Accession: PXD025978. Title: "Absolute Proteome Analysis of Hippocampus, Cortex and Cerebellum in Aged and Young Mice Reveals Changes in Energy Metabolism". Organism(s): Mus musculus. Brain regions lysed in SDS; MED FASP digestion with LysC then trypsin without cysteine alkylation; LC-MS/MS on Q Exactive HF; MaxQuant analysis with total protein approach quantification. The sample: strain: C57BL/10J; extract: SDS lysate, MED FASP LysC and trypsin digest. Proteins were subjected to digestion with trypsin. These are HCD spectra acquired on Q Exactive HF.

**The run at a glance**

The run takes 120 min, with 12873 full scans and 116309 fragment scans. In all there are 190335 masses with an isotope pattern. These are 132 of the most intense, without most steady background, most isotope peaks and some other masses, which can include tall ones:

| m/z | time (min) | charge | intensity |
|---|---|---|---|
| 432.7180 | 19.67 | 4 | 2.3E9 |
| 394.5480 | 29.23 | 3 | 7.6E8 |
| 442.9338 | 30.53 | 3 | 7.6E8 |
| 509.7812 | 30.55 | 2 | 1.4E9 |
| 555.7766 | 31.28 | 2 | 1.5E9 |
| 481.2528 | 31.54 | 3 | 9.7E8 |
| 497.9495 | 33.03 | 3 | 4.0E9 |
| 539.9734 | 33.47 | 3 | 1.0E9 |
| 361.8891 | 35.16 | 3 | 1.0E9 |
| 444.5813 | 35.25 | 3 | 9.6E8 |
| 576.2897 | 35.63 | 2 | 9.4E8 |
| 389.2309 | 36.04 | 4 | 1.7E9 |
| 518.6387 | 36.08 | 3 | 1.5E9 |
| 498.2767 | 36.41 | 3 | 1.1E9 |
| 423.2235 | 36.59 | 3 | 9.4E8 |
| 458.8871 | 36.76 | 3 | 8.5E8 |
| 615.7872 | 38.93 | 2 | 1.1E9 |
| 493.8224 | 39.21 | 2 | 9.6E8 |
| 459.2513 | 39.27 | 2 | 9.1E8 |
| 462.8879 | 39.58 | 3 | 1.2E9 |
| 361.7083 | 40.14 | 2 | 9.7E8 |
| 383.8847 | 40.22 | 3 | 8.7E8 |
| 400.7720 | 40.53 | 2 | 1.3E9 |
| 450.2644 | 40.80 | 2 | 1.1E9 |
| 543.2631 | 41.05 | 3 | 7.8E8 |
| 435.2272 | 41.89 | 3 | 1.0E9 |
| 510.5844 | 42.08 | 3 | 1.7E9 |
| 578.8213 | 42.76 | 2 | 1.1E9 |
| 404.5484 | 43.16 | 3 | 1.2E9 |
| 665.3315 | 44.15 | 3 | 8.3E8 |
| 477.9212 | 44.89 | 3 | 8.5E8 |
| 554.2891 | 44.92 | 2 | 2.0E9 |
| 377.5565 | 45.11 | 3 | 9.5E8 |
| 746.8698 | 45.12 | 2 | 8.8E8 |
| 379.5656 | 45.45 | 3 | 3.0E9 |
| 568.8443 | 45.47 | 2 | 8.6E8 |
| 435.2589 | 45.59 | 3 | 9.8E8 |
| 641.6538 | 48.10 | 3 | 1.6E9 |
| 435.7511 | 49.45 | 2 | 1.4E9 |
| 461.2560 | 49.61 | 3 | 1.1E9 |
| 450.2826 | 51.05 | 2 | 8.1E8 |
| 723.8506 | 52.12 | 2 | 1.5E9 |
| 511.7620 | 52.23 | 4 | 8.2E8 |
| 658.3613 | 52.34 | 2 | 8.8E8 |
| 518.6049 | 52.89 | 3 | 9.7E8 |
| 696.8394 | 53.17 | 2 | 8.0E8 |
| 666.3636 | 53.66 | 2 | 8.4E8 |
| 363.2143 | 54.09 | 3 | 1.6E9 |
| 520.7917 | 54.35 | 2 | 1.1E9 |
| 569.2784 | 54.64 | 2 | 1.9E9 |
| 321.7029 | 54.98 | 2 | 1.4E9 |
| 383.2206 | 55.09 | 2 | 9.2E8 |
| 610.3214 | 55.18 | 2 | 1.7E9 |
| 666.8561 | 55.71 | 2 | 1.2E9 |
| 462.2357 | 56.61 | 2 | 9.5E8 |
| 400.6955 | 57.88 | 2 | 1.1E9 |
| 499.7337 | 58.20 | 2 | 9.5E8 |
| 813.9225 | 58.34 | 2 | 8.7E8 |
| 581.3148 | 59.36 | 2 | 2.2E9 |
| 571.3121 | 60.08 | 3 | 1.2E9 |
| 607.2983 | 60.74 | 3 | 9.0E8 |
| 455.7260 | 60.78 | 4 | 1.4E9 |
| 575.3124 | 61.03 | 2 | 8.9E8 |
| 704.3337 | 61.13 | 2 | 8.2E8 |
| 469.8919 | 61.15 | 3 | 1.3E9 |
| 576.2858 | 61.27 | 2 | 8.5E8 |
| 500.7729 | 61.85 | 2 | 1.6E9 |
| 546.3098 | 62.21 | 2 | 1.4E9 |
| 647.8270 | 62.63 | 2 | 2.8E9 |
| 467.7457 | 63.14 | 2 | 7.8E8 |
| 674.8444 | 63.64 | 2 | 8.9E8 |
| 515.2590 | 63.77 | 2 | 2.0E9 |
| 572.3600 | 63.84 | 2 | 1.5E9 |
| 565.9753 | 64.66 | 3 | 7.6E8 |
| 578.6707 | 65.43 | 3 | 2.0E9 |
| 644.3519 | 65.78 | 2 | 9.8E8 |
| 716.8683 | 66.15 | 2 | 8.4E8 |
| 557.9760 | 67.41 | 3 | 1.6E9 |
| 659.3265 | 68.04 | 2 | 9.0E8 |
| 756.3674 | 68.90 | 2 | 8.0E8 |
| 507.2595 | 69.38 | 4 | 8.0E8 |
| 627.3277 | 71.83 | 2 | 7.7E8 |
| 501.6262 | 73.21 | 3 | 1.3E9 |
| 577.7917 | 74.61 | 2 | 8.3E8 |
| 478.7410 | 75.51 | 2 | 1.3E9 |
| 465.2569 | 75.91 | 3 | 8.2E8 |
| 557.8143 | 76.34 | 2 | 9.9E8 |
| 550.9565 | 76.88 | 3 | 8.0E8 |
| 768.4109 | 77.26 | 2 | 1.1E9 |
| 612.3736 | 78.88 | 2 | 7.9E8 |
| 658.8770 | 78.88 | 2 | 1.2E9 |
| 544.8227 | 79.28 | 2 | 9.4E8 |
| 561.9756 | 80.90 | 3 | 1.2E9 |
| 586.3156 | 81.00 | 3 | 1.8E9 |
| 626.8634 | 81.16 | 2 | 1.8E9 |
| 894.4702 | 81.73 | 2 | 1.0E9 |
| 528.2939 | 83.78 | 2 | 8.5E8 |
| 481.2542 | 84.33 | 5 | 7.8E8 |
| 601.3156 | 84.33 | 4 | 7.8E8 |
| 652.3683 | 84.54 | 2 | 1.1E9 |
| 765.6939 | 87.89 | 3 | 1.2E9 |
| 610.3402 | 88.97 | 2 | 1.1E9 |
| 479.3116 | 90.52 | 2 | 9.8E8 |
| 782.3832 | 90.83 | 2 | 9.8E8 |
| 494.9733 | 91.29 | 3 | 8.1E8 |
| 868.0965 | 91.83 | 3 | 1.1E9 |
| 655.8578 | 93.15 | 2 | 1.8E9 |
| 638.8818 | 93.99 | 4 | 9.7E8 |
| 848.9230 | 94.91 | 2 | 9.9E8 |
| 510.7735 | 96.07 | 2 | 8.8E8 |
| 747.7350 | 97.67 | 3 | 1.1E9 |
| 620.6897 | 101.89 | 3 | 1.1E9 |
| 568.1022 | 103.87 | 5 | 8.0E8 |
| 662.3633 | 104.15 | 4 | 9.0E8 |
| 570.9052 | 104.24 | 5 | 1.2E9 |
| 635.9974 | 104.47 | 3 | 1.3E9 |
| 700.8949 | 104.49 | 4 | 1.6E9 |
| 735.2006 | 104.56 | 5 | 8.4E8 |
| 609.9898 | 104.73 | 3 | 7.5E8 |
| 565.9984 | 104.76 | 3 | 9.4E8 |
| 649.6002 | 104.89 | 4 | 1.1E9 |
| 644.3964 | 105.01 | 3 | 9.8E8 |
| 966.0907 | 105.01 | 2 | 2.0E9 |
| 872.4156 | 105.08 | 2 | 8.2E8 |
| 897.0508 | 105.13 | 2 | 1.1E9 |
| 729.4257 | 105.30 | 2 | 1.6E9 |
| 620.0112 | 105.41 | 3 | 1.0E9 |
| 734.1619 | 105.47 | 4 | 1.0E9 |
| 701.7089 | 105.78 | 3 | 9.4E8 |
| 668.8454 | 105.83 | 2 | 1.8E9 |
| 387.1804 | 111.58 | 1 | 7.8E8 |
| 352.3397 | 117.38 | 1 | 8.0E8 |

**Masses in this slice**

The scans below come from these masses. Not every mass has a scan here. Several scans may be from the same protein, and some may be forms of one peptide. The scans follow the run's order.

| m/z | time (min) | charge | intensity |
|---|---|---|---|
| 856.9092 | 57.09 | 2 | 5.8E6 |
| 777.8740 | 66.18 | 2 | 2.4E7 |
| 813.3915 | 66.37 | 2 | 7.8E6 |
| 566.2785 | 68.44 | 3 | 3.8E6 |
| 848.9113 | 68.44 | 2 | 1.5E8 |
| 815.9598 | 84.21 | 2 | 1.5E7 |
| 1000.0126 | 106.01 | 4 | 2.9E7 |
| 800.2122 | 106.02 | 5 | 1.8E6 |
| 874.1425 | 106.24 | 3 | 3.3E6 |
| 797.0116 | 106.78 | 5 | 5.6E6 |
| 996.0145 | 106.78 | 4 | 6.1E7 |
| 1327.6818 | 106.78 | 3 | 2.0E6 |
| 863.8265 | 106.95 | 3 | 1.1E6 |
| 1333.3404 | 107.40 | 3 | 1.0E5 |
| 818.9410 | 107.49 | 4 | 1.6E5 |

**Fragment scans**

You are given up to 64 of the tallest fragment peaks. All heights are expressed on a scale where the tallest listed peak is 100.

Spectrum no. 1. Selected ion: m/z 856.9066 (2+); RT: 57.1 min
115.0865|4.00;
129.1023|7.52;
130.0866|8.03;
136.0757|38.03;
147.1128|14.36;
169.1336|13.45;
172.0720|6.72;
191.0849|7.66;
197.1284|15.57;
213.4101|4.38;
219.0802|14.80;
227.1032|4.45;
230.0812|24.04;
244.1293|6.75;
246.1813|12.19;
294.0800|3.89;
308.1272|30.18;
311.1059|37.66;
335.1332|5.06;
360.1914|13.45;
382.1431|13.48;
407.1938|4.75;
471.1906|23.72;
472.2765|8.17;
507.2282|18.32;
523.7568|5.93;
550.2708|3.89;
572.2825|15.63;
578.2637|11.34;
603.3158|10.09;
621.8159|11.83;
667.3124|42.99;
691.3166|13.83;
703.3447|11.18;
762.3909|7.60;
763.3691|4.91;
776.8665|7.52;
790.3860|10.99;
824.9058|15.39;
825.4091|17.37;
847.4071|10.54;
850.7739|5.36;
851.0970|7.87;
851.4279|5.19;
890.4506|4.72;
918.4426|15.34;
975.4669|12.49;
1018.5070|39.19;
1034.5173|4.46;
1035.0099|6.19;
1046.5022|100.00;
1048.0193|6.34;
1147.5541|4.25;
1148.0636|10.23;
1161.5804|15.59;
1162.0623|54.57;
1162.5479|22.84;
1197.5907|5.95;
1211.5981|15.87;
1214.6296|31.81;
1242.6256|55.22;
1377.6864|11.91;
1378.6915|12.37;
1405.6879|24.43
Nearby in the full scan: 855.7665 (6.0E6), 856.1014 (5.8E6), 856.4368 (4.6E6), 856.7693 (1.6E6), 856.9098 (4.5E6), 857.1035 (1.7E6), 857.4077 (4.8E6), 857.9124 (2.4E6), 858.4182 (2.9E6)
Top hit: GNYAERVGAGAPVYM[Oxidation]AA
Estimated confidence: 99%
Other candidates: none close
Protein: Histone H2A type 2-A (Hist2h2aa1, Q6GSS7) (or a close relative)
What each peak is: 308.1272 -> y3, 471.1906 -> y4, 667.3124 -> y6, 1378.6915 -> y14, 172.0720 -> b2, 335.1332 -> b3, 691.3166 -> b6, 790.3860 -> b7, 847.4071 -> b8, 918.4426 -> b9, 975.4669 -> b10, 1046.5022 -> b11, 523.7568 -> b11++, 572.2825 -> b12++, 1242.6256 -> b13, 621.8159 -> b13++, 1405.6879 -> b14, 703.3447 -> b14++, 776.8665 -> b15++, 244.1293 -> y3-CH4SO, 407.1938 -> y4-CH4SO, 603.3158 -> y6-CH4SO, 1161.5804 -> y12-NH3, 762.3909 -> a7, 890.4506 -> a9, 1018.5070 -> a11, 1214.6296 -> a13, 1377.6864 -> a14, 824.9058 -> p-CH4SO++, 169.1336 -> internal PV-CO, 191.0849 -> internal M[Oxidation]A-CO, 197.1284 -> internal PV, 219.0802 -> internal M[Oxidation]A, 311.1059 -> internal YM[Oxidation], 360.1914 -> internal PVY, 382.1431 -> internal YM[Oxidation]A, 507.2282 -> internal PVYM[Oxidation], 578.2637 -> internal PVYM[Oxidation]A, 136.0757 -> Imm-Y, 825.4091 -> p-CH4SO++ 13C

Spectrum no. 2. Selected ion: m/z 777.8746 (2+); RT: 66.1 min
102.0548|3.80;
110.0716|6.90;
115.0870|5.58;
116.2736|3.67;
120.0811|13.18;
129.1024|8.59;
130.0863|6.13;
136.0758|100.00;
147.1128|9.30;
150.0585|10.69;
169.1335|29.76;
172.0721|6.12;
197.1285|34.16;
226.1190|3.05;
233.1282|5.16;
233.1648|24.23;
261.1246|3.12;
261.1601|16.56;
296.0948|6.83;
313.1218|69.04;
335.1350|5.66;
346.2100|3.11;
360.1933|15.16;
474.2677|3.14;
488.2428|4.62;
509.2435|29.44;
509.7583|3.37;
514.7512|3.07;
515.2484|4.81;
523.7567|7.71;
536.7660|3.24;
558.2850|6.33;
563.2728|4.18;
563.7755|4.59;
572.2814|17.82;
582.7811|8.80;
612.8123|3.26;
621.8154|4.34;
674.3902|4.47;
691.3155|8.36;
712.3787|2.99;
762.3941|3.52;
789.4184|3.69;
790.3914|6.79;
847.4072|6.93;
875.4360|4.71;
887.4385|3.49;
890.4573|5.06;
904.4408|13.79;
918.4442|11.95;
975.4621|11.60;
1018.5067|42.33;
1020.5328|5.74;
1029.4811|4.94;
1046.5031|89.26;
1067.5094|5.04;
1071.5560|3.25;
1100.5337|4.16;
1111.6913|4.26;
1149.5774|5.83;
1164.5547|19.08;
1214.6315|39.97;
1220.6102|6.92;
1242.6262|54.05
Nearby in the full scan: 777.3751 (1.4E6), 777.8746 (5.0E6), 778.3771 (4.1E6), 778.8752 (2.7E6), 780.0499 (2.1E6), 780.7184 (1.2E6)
Relative to scan 1, the neutral mass is about 158.06 Da lighter. Shared peaks include scan 1's b8, b9, b10, b11, b11++, b12++, b13 and b13++. Moved by the same mass: scan 1's y3 to 150.0585 (y1 here), y4 to 313.1218 (y2 here), y6 to 509.2435 (y4 here), y14 to 1220.6102 (y12 here).
Top hit: GNYAERVGAGAPVYM
Estimated confidence: 99%
Other candidates: none close
Protein: Histone H2A type 2-A (Hist2h2aa1, Q6GSS7) (or a close relative)
What each peak is: 150.0585 -> y1, 313.1218 -> y2, 509.2435 -> y4, 1020.5328 -> y10, 1149.5774 -> y11, 1220.6102 -> y12, 172.0721 -> b2, 335.1350 -> b3, 691.3155 -> b6, 790.3914 -> b7, 847.4072 -> b8, 918.4442 -> b9, 975.4621 -> b10, 1046.5031 -> b11, 523.7567 -> b11++, 572.2814 -> b12++, 1242.6262 -> b13, 621.8154 -> b13++, 1029.4811 -> b11-NH3, 514.7512 -> b11-H2O++, 563.2728 -> b12-H2O++, 612.8123 -> b13-H2O++, 762.3941 -> a7, 1018.5067 -> a11, 1214.6315 -> a13, 169.1335 -> internal PV-CO, 197.1285 -> internal PV, 226.1190 -> internal GAP, 360.1933 -> internal PVY, 102.0548 -> Imm-E, 136.0758 -> Imm-Y, 563.7755 -> b12-H2O++ 13C

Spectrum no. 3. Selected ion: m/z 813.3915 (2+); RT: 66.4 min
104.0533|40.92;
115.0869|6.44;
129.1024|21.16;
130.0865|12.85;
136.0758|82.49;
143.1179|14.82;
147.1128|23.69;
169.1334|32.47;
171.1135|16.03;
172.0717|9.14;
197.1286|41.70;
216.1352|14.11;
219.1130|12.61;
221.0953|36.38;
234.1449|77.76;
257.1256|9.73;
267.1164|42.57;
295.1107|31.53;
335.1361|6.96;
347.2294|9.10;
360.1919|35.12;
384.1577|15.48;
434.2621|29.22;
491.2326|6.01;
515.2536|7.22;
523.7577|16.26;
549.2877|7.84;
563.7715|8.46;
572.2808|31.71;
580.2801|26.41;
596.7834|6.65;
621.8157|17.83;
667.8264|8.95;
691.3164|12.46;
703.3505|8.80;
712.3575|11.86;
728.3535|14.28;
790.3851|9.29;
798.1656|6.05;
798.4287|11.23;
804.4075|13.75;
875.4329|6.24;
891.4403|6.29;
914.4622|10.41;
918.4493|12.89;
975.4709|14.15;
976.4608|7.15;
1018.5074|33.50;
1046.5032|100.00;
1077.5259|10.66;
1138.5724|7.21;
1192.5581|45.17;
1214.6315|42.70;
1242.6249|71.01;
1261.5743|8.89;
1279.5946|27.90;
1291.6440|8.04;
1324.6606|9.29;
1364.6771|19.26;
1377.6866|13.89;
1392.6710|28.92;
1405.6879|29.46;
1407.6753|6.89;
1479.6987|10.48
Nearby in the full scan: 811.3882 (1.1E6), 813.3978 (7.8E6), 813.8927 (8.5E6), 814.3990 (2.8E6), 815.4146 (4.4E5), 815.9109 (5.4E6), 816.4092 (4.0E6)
Relative to scan 2, the neutral mass is about 71.03 Da heavier. The peaks in common include scan 2's b7, b9, b10, b11, b11++, b12++, b13 and b13++. Shifted by that mass: scan 2's y1 to 221.0953 (y2 here), y2 to 384.1577 (y3 here), y4 to 580.2801 (y5 here), y12 to 1291.6440 (y13 here).
Top hit: GNYAERVGAGAPVYMA
Estimated confidence: 99%
Other candidates: none close
Protein: Histone H2A type 2-A (Hist2h2aa1, Q6GSS7) (or a close relative)
What each peak is: 221.0953 -> y2, 384.1577 -> y3, 580.2801 -> y5, 1291.6440 -> y13, 172.0717 -> b2, 335.1361 -> b3, 691.3164 -> b6, 790.3851 -> b7, 918.4493 -> b9, 975.4709 -> b10, 1046.5032 -> b11, 523.7577 -> b11++, 572.2808 -> b12++, 1242.6249 -> b13, 621.8157 -> b13++, 1405.6879 -> b14, 703.3505 -> b14++, 563.7715 -> b12-NH3++, 1018.5074 -> a11, 1214.6315 -> a13, 1377.6866 -> a14, 169.1334 -> internal PV-CO, 197.1286 -> internal PV, 257.1256 -> internal GAGA, 267.1164 -> internal YM-CO, 295.1107 -> internal YM, 360.1919 -> internal PVY, 491.2326 -> internal PVYM, 104.0533 -> Imm-M, 136.0758 -> Imm-Y

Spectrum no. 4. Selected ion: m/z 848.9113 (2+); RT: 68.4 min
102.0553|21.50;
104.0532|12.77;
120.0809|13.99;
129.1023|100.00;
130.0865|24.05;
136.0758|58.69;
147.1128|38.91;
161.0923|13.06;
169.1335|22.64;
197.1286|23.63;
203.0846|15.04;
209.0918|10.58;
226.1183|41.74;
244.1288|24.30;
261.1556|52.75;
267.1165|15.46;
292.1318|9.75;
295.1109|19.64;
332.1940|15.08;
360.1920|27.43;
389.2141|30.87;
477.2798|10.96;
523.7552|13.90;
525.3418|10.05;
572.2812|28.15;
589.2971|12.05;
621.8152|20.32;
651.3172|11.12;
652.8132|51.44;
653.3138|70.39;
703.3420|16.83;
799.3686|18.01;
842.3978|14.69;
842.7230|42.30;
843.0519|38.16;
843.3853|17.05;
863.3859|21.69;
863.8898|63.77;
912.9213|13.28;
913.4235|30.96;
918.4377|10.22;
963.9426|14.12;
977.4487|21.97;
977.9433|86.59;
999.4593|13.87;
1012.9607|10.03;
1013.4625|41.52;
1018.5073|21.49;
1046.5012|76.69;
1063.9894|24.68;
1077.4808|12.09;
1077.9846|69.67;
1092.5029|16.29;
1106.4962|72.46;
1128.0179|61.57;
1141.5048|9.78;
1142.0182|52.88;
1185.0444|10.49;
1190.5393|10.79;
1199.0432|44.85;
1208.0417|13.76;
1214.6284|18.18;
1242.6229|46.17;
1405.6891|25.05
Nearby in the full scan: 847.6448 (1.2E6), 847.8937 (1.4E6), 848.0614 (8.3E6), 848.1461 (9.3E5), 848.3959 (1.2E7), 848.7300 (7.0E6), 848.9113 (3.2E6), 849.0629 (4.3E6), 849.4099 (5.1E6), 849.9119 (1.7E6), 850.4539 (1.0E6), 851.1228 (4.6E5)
Compared with scan 1, this peptide measures about 15.99 Da lighter. Shared peaks include scan 1's b9, b11, b11++, b12++, b13, b13++, b14 and b14++. Moved by the same mass: scan 1's y3 to 292.1318, y6 to 651.3172.
Top hit: GNYAERVGAGAPVYMAA
Estimated confidence: 85%
Other candidates: none close
Protein: Histone H2A type 2-A (Hist2h2aa1, Q6GSS7) (or a close relative)
What each peak is: 161.0923 -> y2, 292.1318 -> y3, 651.3172 -> y6, 918.4377 -> b9, 1046.5012 -> b11, 523.7552 -> b11++, 572.2812 -> b12++, 1242.6229 -> b13, 621.8152 -> b13++, 1405.6891 -> b14, 703.3420 -> b14++, 1018.5073 -> a11, 1214.6284 -> a13, 102.0553 -> Imm-E, 104.0532 -> Imm-M, 136.0758 -> Imm-Y

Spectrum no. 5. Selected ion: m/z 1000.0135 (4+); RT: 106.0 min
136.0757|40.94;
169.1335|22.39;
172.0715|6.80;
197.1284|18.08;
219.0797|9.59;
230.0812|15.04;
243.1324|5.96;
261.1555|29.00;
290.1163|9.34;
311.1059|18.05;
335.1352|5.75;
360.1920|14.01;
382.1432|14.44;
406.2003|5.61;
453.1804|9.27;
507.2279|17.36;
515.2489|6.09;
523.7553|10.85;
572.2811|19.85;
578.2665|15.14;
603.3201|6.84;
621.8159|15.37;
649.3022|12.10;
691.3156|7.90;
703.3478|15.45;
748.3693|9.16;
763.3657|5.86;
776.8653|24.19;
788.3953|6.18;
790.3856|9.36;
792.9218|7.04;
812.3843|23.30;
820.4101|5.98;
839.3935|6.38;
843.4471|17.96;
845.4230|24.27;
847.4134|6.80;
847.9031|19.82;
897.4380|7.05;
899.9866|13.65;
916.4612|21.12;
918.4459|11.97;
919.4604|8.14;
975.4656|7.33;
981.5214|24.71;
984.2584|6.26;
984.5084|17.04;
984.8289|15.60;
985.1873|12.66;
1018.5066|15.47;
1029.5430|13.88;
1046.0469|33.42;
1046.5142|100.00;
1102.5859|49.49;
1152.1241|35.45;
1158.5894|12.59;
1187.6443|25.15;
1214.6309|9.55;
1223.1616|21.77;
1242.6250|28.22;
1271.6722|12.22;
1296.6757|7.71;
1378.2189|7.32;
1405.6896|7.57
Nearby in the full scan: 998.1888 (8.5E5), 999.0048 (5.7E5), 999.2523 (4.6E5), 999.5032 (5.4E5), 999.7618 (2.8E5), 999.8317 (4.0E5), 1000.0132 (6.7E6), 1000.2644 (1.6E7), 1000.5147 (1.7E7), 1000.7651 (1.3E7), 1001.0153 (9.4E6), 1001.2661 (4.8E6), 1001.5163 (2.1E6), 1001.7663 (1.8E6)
Compared with scan 1, this peptide measures about 2284.23 Da heavier. The peaks in common include that scan's b10, b11++, b12++, b13, b13++, b14, b14++ and b15++.
Top hit: GNYAERVGAGAPVYM[Oxidation]AAVLEYLTAEILELAGNAARDNK
Estimated confidence: 99%
Other candidates: none close
Protein: Histone H2A type 2-A (Hist2h2aa1, Q6GSS7) (or a close relative)
What each peak is: 261.1555 -> y2, 603.3201 -> y5, 788.3953 -> y7, 845.4230 -> y8, 916.4612 -> y9, 1029.5430 -> y10, 1158.5894 -> y11, 1271.6722 -> y12, 792.9218 -> y15++, 843.4471 -> y16++, 899.9866 -> y17++, 981.5214 -> y18++, 1046.0469 -> y19++, 1102.5859 -> y20++, 1152.1241 -> y21++, 1187.6443 -> y22++, 1223.1616 -> y23++, 1296.6757 -> y24++, 984.5084 -> y27+++, 172.0715 -> b2, 335.1352 -> b3, 691.3156 -> b6, 790.3856 -> b7, 847.4134 -> b8, 918.4459 -> b9, 975.4656 -> b10, 523.7553 -> b11++, 572.2811 -> b12++, 1242.6250 -> b13, 621.8159 -> b13++, 1405.6896 -> b14, 703.3478 -> b14++, 776.8653 -> b15++, 812.3843 -> b16++, 847.9031 -> b17++, 897.4380 -> b18++, 1018.5066 -> b20++, 1214.6309 -> y23-NH3++, 839.3935 -> b17-NH3++, 169.1335 -> internal PV-CO, 197.1284 -> internal PV, 219.0797 -> internal M[Oxidation]A, 243.1324 -> internal LE, 290.1163 -> internal M[Oxidation]AA, 311.1059 -> internal YM[Oxidation], 360.1920 -> internal PVY, 382.1432 -> internal YM[Oxidation]A, 406.2003 -> internal LEY, 453.1804 -> internal YM[Oxidation]AA, 507.2279 -> internal PVYM[Oxidation], 578.2665 -> internal PVYM[Oxidation]A, 649.3022 -> internal PVYM[Oxidation]AA, 136.0757 -> Imm-Y

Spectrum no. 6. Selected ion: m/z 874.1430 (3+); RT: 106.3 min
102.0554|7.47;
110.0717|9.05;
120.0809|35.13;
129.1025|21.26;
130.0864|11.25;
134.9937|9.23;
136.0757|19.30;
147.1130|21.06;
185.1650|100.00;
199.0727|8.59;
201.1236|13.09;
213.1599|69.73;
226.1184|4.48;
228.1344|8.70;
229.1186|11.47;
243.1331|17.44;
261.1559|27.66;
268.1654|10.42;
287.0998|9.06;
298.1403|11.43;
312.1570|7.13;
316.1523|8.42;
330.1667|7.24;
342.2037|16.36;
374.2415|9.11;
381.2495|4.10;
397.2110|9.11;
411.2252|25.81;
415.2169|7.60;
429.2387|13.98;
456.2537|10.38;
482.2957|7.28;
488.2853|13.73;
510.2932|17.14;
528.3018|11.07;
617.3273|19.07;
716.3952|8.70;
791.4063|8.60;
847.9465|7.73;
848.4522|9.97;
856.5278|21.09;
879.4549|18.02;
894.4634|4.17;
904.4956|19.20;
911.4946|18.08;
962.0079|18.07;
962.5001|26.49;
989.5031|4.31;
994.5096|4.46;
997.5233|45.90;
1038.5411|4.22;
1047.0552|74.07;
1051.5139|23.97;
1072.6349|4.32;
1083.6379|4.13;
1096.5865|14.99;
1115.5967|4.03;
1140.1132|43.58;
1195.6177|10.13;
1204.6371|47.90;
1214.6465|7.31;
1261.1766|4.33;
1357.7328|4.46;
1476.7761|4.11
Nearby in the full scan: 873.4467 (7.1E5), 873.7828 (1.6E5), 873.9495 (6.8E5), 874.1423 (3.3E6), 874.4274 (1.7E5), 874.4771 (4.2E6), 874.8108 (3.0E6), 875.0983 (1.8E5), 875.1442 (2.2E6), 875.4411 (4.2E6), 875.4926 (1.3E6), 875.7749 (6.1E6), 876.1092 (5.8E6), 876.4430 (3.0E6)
Top hit: VLESVVADLLNRFLGDYVENLNK
Estimated confidence: 99%
Other candidates: none close
Protein: Intermembrane lipid transfer protein VPS13C (Vps13c, Q8BX70)
What each peak is: 147.1130 -> y1, 261.1559 -> y2, 374.2415 -> y3, 488.2853 -> y4, 617.3273 -> y5, 716.3952 -> y6, 879.4549 -> y7, 1051.5139 -> y9, 791.4063 -> y13++, 847.9465 -> y14++, 904.4956 -> y15++, 962.0079 -> y16++, 997.5233 -> y17++, 1047.0552 -> y18++, 1096.5865 -> y19++, 1140.1132 -> y20++, 1204.6371 -> y21++, 1261.1766 -> y22++, 213.1599 -> b2, 342.2037 -> b3, 429.2387 -> b4, 528.3018 -> b5, 129.1025 -> y1-H2O, 130.0864 -> y1-NH3, 1038.5411 -> y18-NH3++, 1195.6177 -> y21-H2O++, 411.2252 -> b4-H2O, 510.2932 -> b5-H2O, 185.1650 -> a2, 201.1236 -> internal DL-CO, 228.1344 -> internal LN, 229.1186 -> internal DL, 243.1331 -> internal LE, 298.1403 -> internal ESV-H2O, 312.1570 -> internal LES-H2O, 316.1523 -> internal ESV, 330.1667 -> internal LES, 415.2169 -> internal ESVV, 102.0554 -> Imm-E, 120.0809 -> Imm-F, 136.0757 -> Imm-Y, 848.4522 -> y14++ 13C

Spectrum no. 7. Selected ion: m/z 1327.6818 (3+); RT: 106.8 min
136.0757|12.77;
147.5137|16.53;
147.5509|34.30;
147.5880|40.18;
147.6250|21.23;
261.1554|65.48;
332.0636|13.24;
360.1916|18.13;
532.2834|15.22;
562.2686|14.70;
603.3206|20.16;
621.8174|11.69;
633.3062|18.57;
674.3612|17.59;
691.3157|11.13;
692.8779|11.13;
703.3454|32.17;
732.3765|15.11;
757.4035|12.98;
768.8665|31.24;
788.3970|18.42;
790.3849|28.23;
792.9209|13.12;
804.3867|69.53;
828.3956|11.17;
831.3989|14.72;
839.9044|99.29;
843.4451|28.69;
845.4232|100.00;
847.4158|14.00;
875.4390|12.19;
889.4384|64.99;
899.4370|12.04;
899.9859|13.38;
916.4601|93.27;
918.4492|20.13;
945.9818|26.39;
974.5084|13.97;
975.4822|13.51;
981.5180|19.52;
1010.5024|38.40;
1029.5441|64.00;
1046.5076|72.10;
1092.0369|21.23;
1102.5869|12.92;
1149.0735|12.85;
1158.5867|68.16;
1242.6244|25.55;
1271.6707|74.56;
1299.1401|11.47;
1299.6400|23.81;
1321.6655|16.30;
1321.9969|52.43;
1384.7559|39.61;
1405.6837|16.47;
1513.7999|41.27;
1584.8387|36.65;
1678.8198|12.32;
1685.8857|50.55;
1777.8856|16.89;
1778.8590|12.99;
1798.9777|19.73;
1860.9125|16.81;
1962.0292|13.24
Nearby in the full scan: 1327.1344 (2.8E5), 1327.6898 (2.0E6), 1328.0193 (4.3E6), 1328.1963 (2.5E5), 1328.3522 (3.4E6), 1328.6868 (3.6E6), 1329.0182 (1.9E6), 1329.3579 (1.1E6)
Compared with scan 5, the neutral mass is about 16.00 Da lighter. The peaks in common include that scan's y10, y11, y12, y15++, y16++, y17++, y18++ and y20++. Moved by the same mass, divided by the ion's charge: scan 5's b15++ to 768.8665, b16++ to 804.3867, b17++ to 839.9044, b18++ to 889.4384, b20++ to 1010.5024.
Top hit: GNYAERVGAGAPVYMAAVLEYLTAEILELAGNAARDNK
Estimated confidence: 99%
Other candidates: none close
Protein: Histone H2A type 2-A (Hist2h2aa1, Q6GSS7) (or a close relative)
What each peak is: 261.1554 -> y2, 532.2834 -> y4, 603.3206 -> y5, 674.3612 -> y6, 788.3970 -> y7, 845.4232 -> y8, 916.4601 -> y9, 1029.5441 -> y10, 1158.5867 -> y11, 1271.6707 -> y12, 1384.7559 -> y13, 692.8779 -> y13++, 1513.7999 -> y14, 757.4035 -> y14++, 1584.8387 -> y15, 792.9209 -> y15++, 1685.8857 -> y16, 843.4451 -> y16++, 1798.9777 -> y17, 899.9859 -> y17++, 1962.0292 -> y18, 981.5180 -> y18++, 1102.5869 -> y20++, 691.3157 -> b6, 790.3849 -> b7, 918.4492 -> b9, 1046.5076 -> b11, 1242.6244 -> b13, 621.8174 -> b13++, 1405.6837 -> b14, 703.3454 -> b14++, 768.8665 -> b15++, 804.3867 -> b16++, 839.9044 -> b17++, 1777.8856 -> b18, 889.4384 -> b18++, 945.9818 -> b19++, 1010.5024 -> b20++, 1092.0369 -> b21++, 1299.1401 -> b25++, 828.3956 -> y8-NH3, 899.4370 -> y9-NH3, 831.3989 -> b17-NH3++, 1321.6655 -> p-H2O+++, 1321.9969 -> p-NH3+++, 360.1916 -> internal PVY, 562.2686 -> internal PVYMA, 633.3062 -> internal PVYMAA, 136.0757 -> Imm-Y, 1299.6400 -> b25++ 13C

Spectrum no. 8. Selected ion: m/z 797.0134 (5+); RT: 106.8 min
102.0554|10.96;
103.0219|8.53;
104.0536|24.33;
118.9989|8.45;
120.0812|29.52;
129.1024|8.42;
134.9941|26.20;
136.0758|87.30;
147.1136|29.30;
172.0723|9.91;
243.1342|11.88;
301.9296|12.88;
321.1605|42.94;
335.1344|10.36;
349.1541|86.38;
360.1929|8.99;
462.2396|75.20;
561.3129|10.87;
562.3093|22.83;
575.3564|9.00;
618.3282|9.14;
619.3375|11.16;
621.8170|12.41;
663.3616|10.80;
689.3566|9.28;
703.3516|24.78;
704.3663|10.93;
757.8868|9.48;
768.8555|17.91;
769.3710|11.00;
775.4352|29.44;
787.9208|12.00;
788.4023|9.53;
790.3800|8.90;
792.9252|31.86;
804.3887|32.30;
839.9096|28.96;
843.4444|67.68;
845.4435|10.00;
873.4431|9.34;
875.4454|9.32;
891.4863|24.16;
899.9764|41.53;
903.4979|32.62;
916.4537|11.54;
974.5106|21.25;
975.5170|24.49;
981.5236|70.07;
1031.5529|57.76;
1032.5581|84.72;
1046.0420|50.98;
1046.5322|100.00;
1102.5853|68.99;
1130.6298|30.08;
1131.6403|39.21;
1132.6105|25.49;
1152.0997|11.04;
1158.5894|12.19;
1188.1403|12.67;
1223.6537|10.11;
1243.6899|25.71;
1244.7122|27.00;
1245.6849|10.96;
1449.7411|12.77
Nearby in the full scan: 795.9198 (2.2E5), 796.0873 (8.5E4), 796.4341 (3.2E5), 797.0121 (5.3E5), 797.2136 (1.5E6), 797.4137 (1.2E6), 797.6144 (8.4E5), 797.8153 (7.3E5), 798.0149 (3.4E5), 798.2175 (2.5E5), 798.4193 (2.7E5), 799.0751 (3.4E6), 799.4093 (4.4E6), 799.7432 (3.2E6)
The same neutral mass as scan 7, at another charge and at about the same time. The peaks in common include that scan's y7, y9, y11, y15++, y16++, y17++, y18++ and y20++.
Top hit: GNYAERVGAGAPVYMAAVLEYLTAEILELAGNAARDNK
Estimated confidence: 90%
Other candidates: none close
Protein: Histone H2A type 2-A (Hist2h2aa1, Q6GSS7) (or a close relative)
What each peak is: 147.1136 -> y1, 788.4023 -> y7, 916.4537 -> y9, 1158.5894 -> y11, 792.9252 -> y15++, 843.4444 -> y16++, 899.9764 -> y17++, 981.5236 -> y18++, 1046.0420 -> y19++, 1102.5853 -> y20++, 1152.0997 -> y21++, 172.0723 -> b2, 335.1344 -> b3, 790.3800 -> b7, 621.8170 -> b13++, 703.3516 -> b14++, 768.8555 -> b15++, 804.3887 -> b16++, 839.9096 -> b17++, 129.1024 -> y1-H2O, 891.4863 -> y17-NH3++, 349.1541 -> internal NYA, 360.1929 -> internal PVY, 102.0554 -> Imm-E, 104.0536 -> Imm-M, 136.0758 -> Imm-Y

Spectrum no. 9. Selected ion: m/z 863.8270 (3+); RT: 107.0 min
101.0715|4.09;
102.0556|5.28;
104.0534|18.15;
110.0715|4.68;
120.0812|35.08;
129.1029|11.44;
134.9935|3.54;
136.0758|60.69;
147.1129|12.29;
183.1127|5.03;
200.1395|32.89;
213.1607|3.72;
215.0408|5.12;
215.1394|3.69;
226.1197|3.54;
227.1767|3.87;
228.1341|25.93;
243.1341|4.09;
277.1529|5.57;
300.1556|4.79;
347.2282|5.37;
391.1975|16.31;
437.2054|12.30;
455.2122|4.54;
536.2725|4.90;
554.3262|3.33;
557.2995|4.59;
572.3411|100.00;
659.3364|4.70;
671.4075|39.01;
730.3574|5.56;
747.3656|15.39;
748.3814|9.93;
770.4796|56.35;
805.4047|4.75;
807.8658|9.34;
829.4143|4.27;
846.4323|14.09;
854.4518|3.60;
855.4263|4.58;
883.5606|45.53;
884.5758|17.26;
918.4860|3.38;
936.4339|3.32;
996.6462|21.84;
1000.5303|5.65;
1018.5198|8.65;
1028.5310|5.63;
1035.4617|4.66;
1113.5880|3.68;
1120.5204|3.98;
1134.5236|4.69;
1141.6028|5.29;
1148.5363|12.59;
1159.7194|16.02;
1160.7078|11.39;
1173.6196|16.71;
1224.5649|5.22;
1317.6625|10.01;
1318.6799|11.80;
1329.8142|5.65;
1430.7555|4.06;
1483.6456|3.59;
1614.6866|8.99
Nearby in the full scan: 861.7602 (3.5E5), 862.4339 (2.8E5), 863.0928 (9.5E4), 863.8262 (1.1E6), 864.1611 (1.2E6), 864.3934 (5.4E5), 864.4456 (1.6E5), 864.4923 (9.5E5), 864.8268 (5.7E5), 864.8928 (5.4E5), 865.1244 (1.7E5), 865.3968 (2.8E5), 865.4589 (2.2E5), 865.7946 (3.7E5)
Top hit: NLYGEAVVATLEGLYLLVVPGASIK
Estimated confidence: 99%
Other candidates: none close
Protein: Intermembrane lipid transfer protein VPS13C (Vps13c, Q8BX70)
What each peak is: 147.1129 -> y1, 347.2282 -> y3, 572.3411 -> y6, 671.4075 -> y7, 770.4796 -> y8, 883.5606 -> y9, 996.6462 -> y10, 1159.7194 -> y11, 1329.8142 -> y13, 228.1341 -> b2, 391.1975 -> b3, 747.3656 -> b7, 846.4323 -> b8, 1018.5198 -> b10, 1317.6625 -> b13, 1430.7555 -> b14, 129.1029 -> y1-H2O, 554.3262 -> y6-H2O, 829.4143 -> b8-NH3, 1113.5880 -> b11-H2O, 200.1395 -> a2, 213.1607 -> internal LV, 215.1394 -> internal TL, 226.1197 -> internal PGA, 227.1767 -> internal LL, 243.1341 -> internal LE, 277.1529 -> internal LY, 300.1556 -> internal EAV, 102.0556 -> Imm-E, 136.0758 -> Imm-Y

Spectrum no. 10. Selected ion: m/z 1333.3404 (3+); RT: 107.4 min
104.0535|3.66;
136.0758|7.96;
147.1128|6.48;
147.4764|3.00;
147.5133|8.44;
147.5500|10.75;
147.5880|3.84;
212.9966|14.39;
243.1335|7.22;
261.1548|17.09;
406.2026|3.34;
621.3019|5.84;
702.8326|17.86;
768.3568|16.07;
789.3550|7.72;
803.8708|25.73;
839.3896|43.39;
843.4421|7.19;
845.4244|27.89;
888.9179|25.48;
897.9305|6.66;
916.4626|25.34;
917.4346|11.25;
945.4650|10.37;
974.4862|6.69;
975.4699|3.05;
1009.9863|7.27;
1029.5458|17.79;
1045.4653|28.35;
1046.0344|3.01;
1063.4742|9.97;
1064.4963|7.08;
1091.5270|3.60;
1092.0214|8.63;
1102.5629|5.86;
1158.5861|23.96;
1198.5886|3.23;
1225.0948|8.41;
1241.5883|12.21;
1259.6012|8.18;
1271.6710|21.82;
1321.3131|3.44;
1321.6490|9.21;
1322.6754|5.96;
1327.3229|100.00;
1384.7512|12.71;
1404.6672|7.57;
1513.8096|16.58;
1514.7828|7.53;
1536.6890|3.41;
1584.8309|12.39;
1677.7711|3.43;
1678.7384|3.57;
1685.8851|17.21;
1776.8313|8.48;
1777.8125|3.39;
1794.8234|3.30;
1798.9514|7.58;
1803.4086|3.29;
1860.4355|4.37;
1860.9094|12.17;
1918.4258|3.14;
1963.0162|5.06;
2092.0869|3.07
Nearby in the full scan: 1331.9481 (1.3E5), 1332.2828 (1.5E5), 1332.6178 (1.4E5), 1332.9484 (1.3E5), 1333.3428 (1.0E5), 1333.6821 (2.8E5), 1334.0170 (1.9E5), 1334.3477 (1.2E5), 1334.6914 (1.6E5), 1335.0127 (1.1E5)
Compared with scan 5, this peptide measures about 0.97 Da heavier. Recurring here: that scan's y8, y9, y10, y11, y12, y16++, y19++ and y20++. Shifted by that mass, divided by the ion's charge: that scan's b18++ to 897.9305.
Top hit: GN[Deamidated]YAERVGAGAPVYM[Oxidation]AAVLEYLTAEILELAGNAARDNK
Estimated confidence: 85%
Other candidates: none close
Protein: Histone H2A type 2-A (Hist2h2aa1, Q6GSS7) (or a close relative)
What each peak is: 147.1128 -> y1, 261.1548 -> y2, 845.4244 -> y8, 916.4626 -> y9, 1029.5458 -> y10, 1158.5861 -> y11, 1271.6710 -> y12, 1384.7512 -> y13, 1513.8096 -> y14, 1584.8309 -> y15, 1685.8851 -> y16, 843.4421 -> y16++, 1798.9514 -> y17, 1046.0344 -> y19++, 1102.5629 -> y20++, 1794.8234 -> b18, 897.9305 -> b18++, 1536.6890 -> b15-NH3, 768.3568 -> b15-H2O++, 803.8708 -> b16-H2O++, 1677.7711 -> b17-H2O, 1678.7384 -> b17-NH3, 839.3896 -> b17-H2O++, 1776.8313 -> b18-H2O, 1777.8125 -> b18-NH3, 888.9179 -> b18-H2O++, 945.4650 -> b19-H2O++, 1009.9863 -> b20-H2O++, 1091.5270 -> b21-H2O++, 1092.0214 -> b21-NH3++, 1198.5886 -> b23-H2O++, 1803.4086 -> b35-NH3++, 1860.4355 -> b36-H2O++, 1860.9094 -> b36-NH3++, 1327.3229 -> p-H2O+++, 243.1335 -> internal LE, 104.0535 -> Imm-M, 136.0758 -> Imm-Y

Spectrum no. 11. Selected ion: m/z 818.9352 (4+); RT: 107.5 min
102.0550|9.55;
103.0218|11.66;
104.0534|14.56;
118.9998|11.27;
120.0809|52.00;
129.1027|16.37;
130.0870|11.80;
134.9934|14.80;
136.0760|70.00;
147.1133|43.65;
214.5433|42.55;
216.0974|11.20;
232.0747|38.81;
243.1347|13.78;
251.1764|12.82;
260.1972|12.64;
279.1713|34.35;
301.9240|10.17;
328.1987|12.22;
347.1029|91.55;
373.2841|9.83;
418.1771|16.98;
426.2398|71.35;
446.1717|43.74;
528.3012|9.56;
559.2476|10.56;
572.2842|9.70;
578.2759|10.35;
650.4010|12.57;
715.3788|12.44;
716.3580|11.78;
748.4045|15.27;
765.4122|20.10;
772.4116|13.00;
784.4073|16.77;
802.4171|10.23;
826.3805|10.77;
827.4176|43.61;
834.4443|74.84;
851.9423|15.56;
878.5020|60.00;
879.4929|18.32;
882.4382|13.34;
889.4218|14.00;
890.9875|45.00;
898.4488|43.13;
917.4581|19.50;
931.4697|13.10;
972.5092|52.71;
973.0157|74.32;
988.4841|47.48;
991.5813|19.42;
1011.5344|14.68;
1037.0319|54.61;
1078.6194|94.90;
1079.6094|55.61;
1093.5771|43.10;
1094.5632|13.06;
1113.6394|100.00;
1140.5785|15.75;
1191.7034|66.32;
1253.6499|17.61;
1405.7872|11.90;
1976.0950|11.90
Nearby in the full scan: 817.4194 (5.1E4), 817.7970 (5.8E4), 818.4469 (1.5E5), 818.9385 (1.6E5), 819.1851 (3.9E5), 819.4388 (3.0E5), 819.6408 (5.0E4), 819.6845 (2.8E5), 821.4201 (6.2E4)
Top hit: VGAGAPVYMAAVLEYLTAEILELAGNAARD[Dehydrated]NK
Estimated confidence: 35%
Other candidates: none close
Protein: Histone H2A type 2-A (Hist2h2aa1, Q6GSS7) (or a close relative), if the peptide is right
What each peak is: 147.1133 -> y1, 827.4176 -> y8, 898.4488 -> y9, 1011.5344 -> y10, 1140.5785 -> y11, 1253.6499 -> y12, 748.4045 -> y14++, 834.4443 -> y16++, 890.9875 -> y17++, 972.5092 -> y18++, 1037.0319 -> y19++, 1093.5771 -> y20++, 715.3788 -> b8, 917.4581 -> b10, 988.4841 -> b11, 130.0870 -> y1-NH3, 129.1027 -> a2, 102.0550 -> Imm-E, 104.0534 -> Imm-M, 136.0760 -> Imm-Y, 973.0157 -> y18++ 13C

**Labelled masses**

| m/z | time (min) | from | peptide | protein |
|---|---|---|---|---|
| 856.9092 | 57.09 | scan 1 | GNYAERVGAGAPVYM[Oxidation]AA | Hist2h2aa1 (or a close relative) |
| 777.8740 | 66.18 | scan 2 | GNYAERVGAGAPVYM | Hist2h2aa1 (or a close relative) |
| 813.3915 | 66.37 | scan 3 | GNYAERVGAGAPVYMA | Hist2h2aa1 (or a close relative) |
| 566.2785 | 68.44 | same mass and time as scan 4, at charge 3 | GNYAERVGAGAPVYMAA | Hist2h2aa1 (or a close relative) |
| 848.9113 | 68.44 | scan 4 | GNYAERVGAGAPVYMAA | Hist2h2aa1 (or a close relative) |
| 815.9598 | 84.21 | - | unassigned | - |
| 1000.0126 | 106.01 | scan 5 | GNYAERVGAGAPVYM[Oxidation]AAVLEYLTAEILELAGNAARDNK | Hist2h2aa1 (or a close relative) |
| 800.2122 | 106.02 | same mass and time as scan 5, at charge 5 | GNYAERVGAGAPVYM[Oxidation]AAVLEYLTAEILELAGNAARDNK | Hist2h2aa1 (or a close relative) |
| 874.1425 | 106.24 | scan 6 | VLESVVADLLNRFLGDYVENLNK | Vps13c |
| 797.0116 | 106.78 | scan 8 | GNYAERVGAGAPVYMAAVLEYLTAEILELAGNAARDNK | Hist2h2aa1 (or a close relative) |
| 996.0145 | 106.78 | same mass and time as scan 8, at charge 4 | GNYAERVGAGAPVYMAAVLEYLTAEILELAGNAARDNK | Hist2h2aa1 (or a close relative) |
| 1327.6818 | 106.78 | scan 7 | GNYAERVGAGAPVYMAAVLEYLTAEILELAGNAARDNK | Hist2h2aa1 (or a close relative) |
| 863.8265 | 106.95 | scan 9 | NLYGEAVVATLEGLYLLVVPGASIK | Vps13c |
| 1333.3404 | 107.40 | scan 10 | GN[Deamidated]YAERVGAGAPVYM[Oxidation]AAVLEYLTAEILELAGNAARDNK | Hist2h2aa1 (or a close relative) |
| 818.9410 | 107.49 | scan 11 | VGAGAPVYMAAVLEYLTAEILELAGNAARD[Dehydrated]NK (only a guess) | Hist2h2aa1 (or a close relative), if the peptide is right |

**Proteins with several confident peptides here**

- Scans 1, 2, 3, 4, 5, 7, 8 and 10: 4 peptides of Histone H2A type 2-A (Hist2h2aa1, Q6GSS7). These scans cover residues 38-75 of its 130 residues. Each could also come from a close relative. Scan 11 may belong here too.
- Scans 6 and 9: 2 peptides of Intermembrane lipid transfer protein VPS13C (Vps13c, Q8BX70). These scans cover residues 2-24 and 73-97 of its 3748 residues.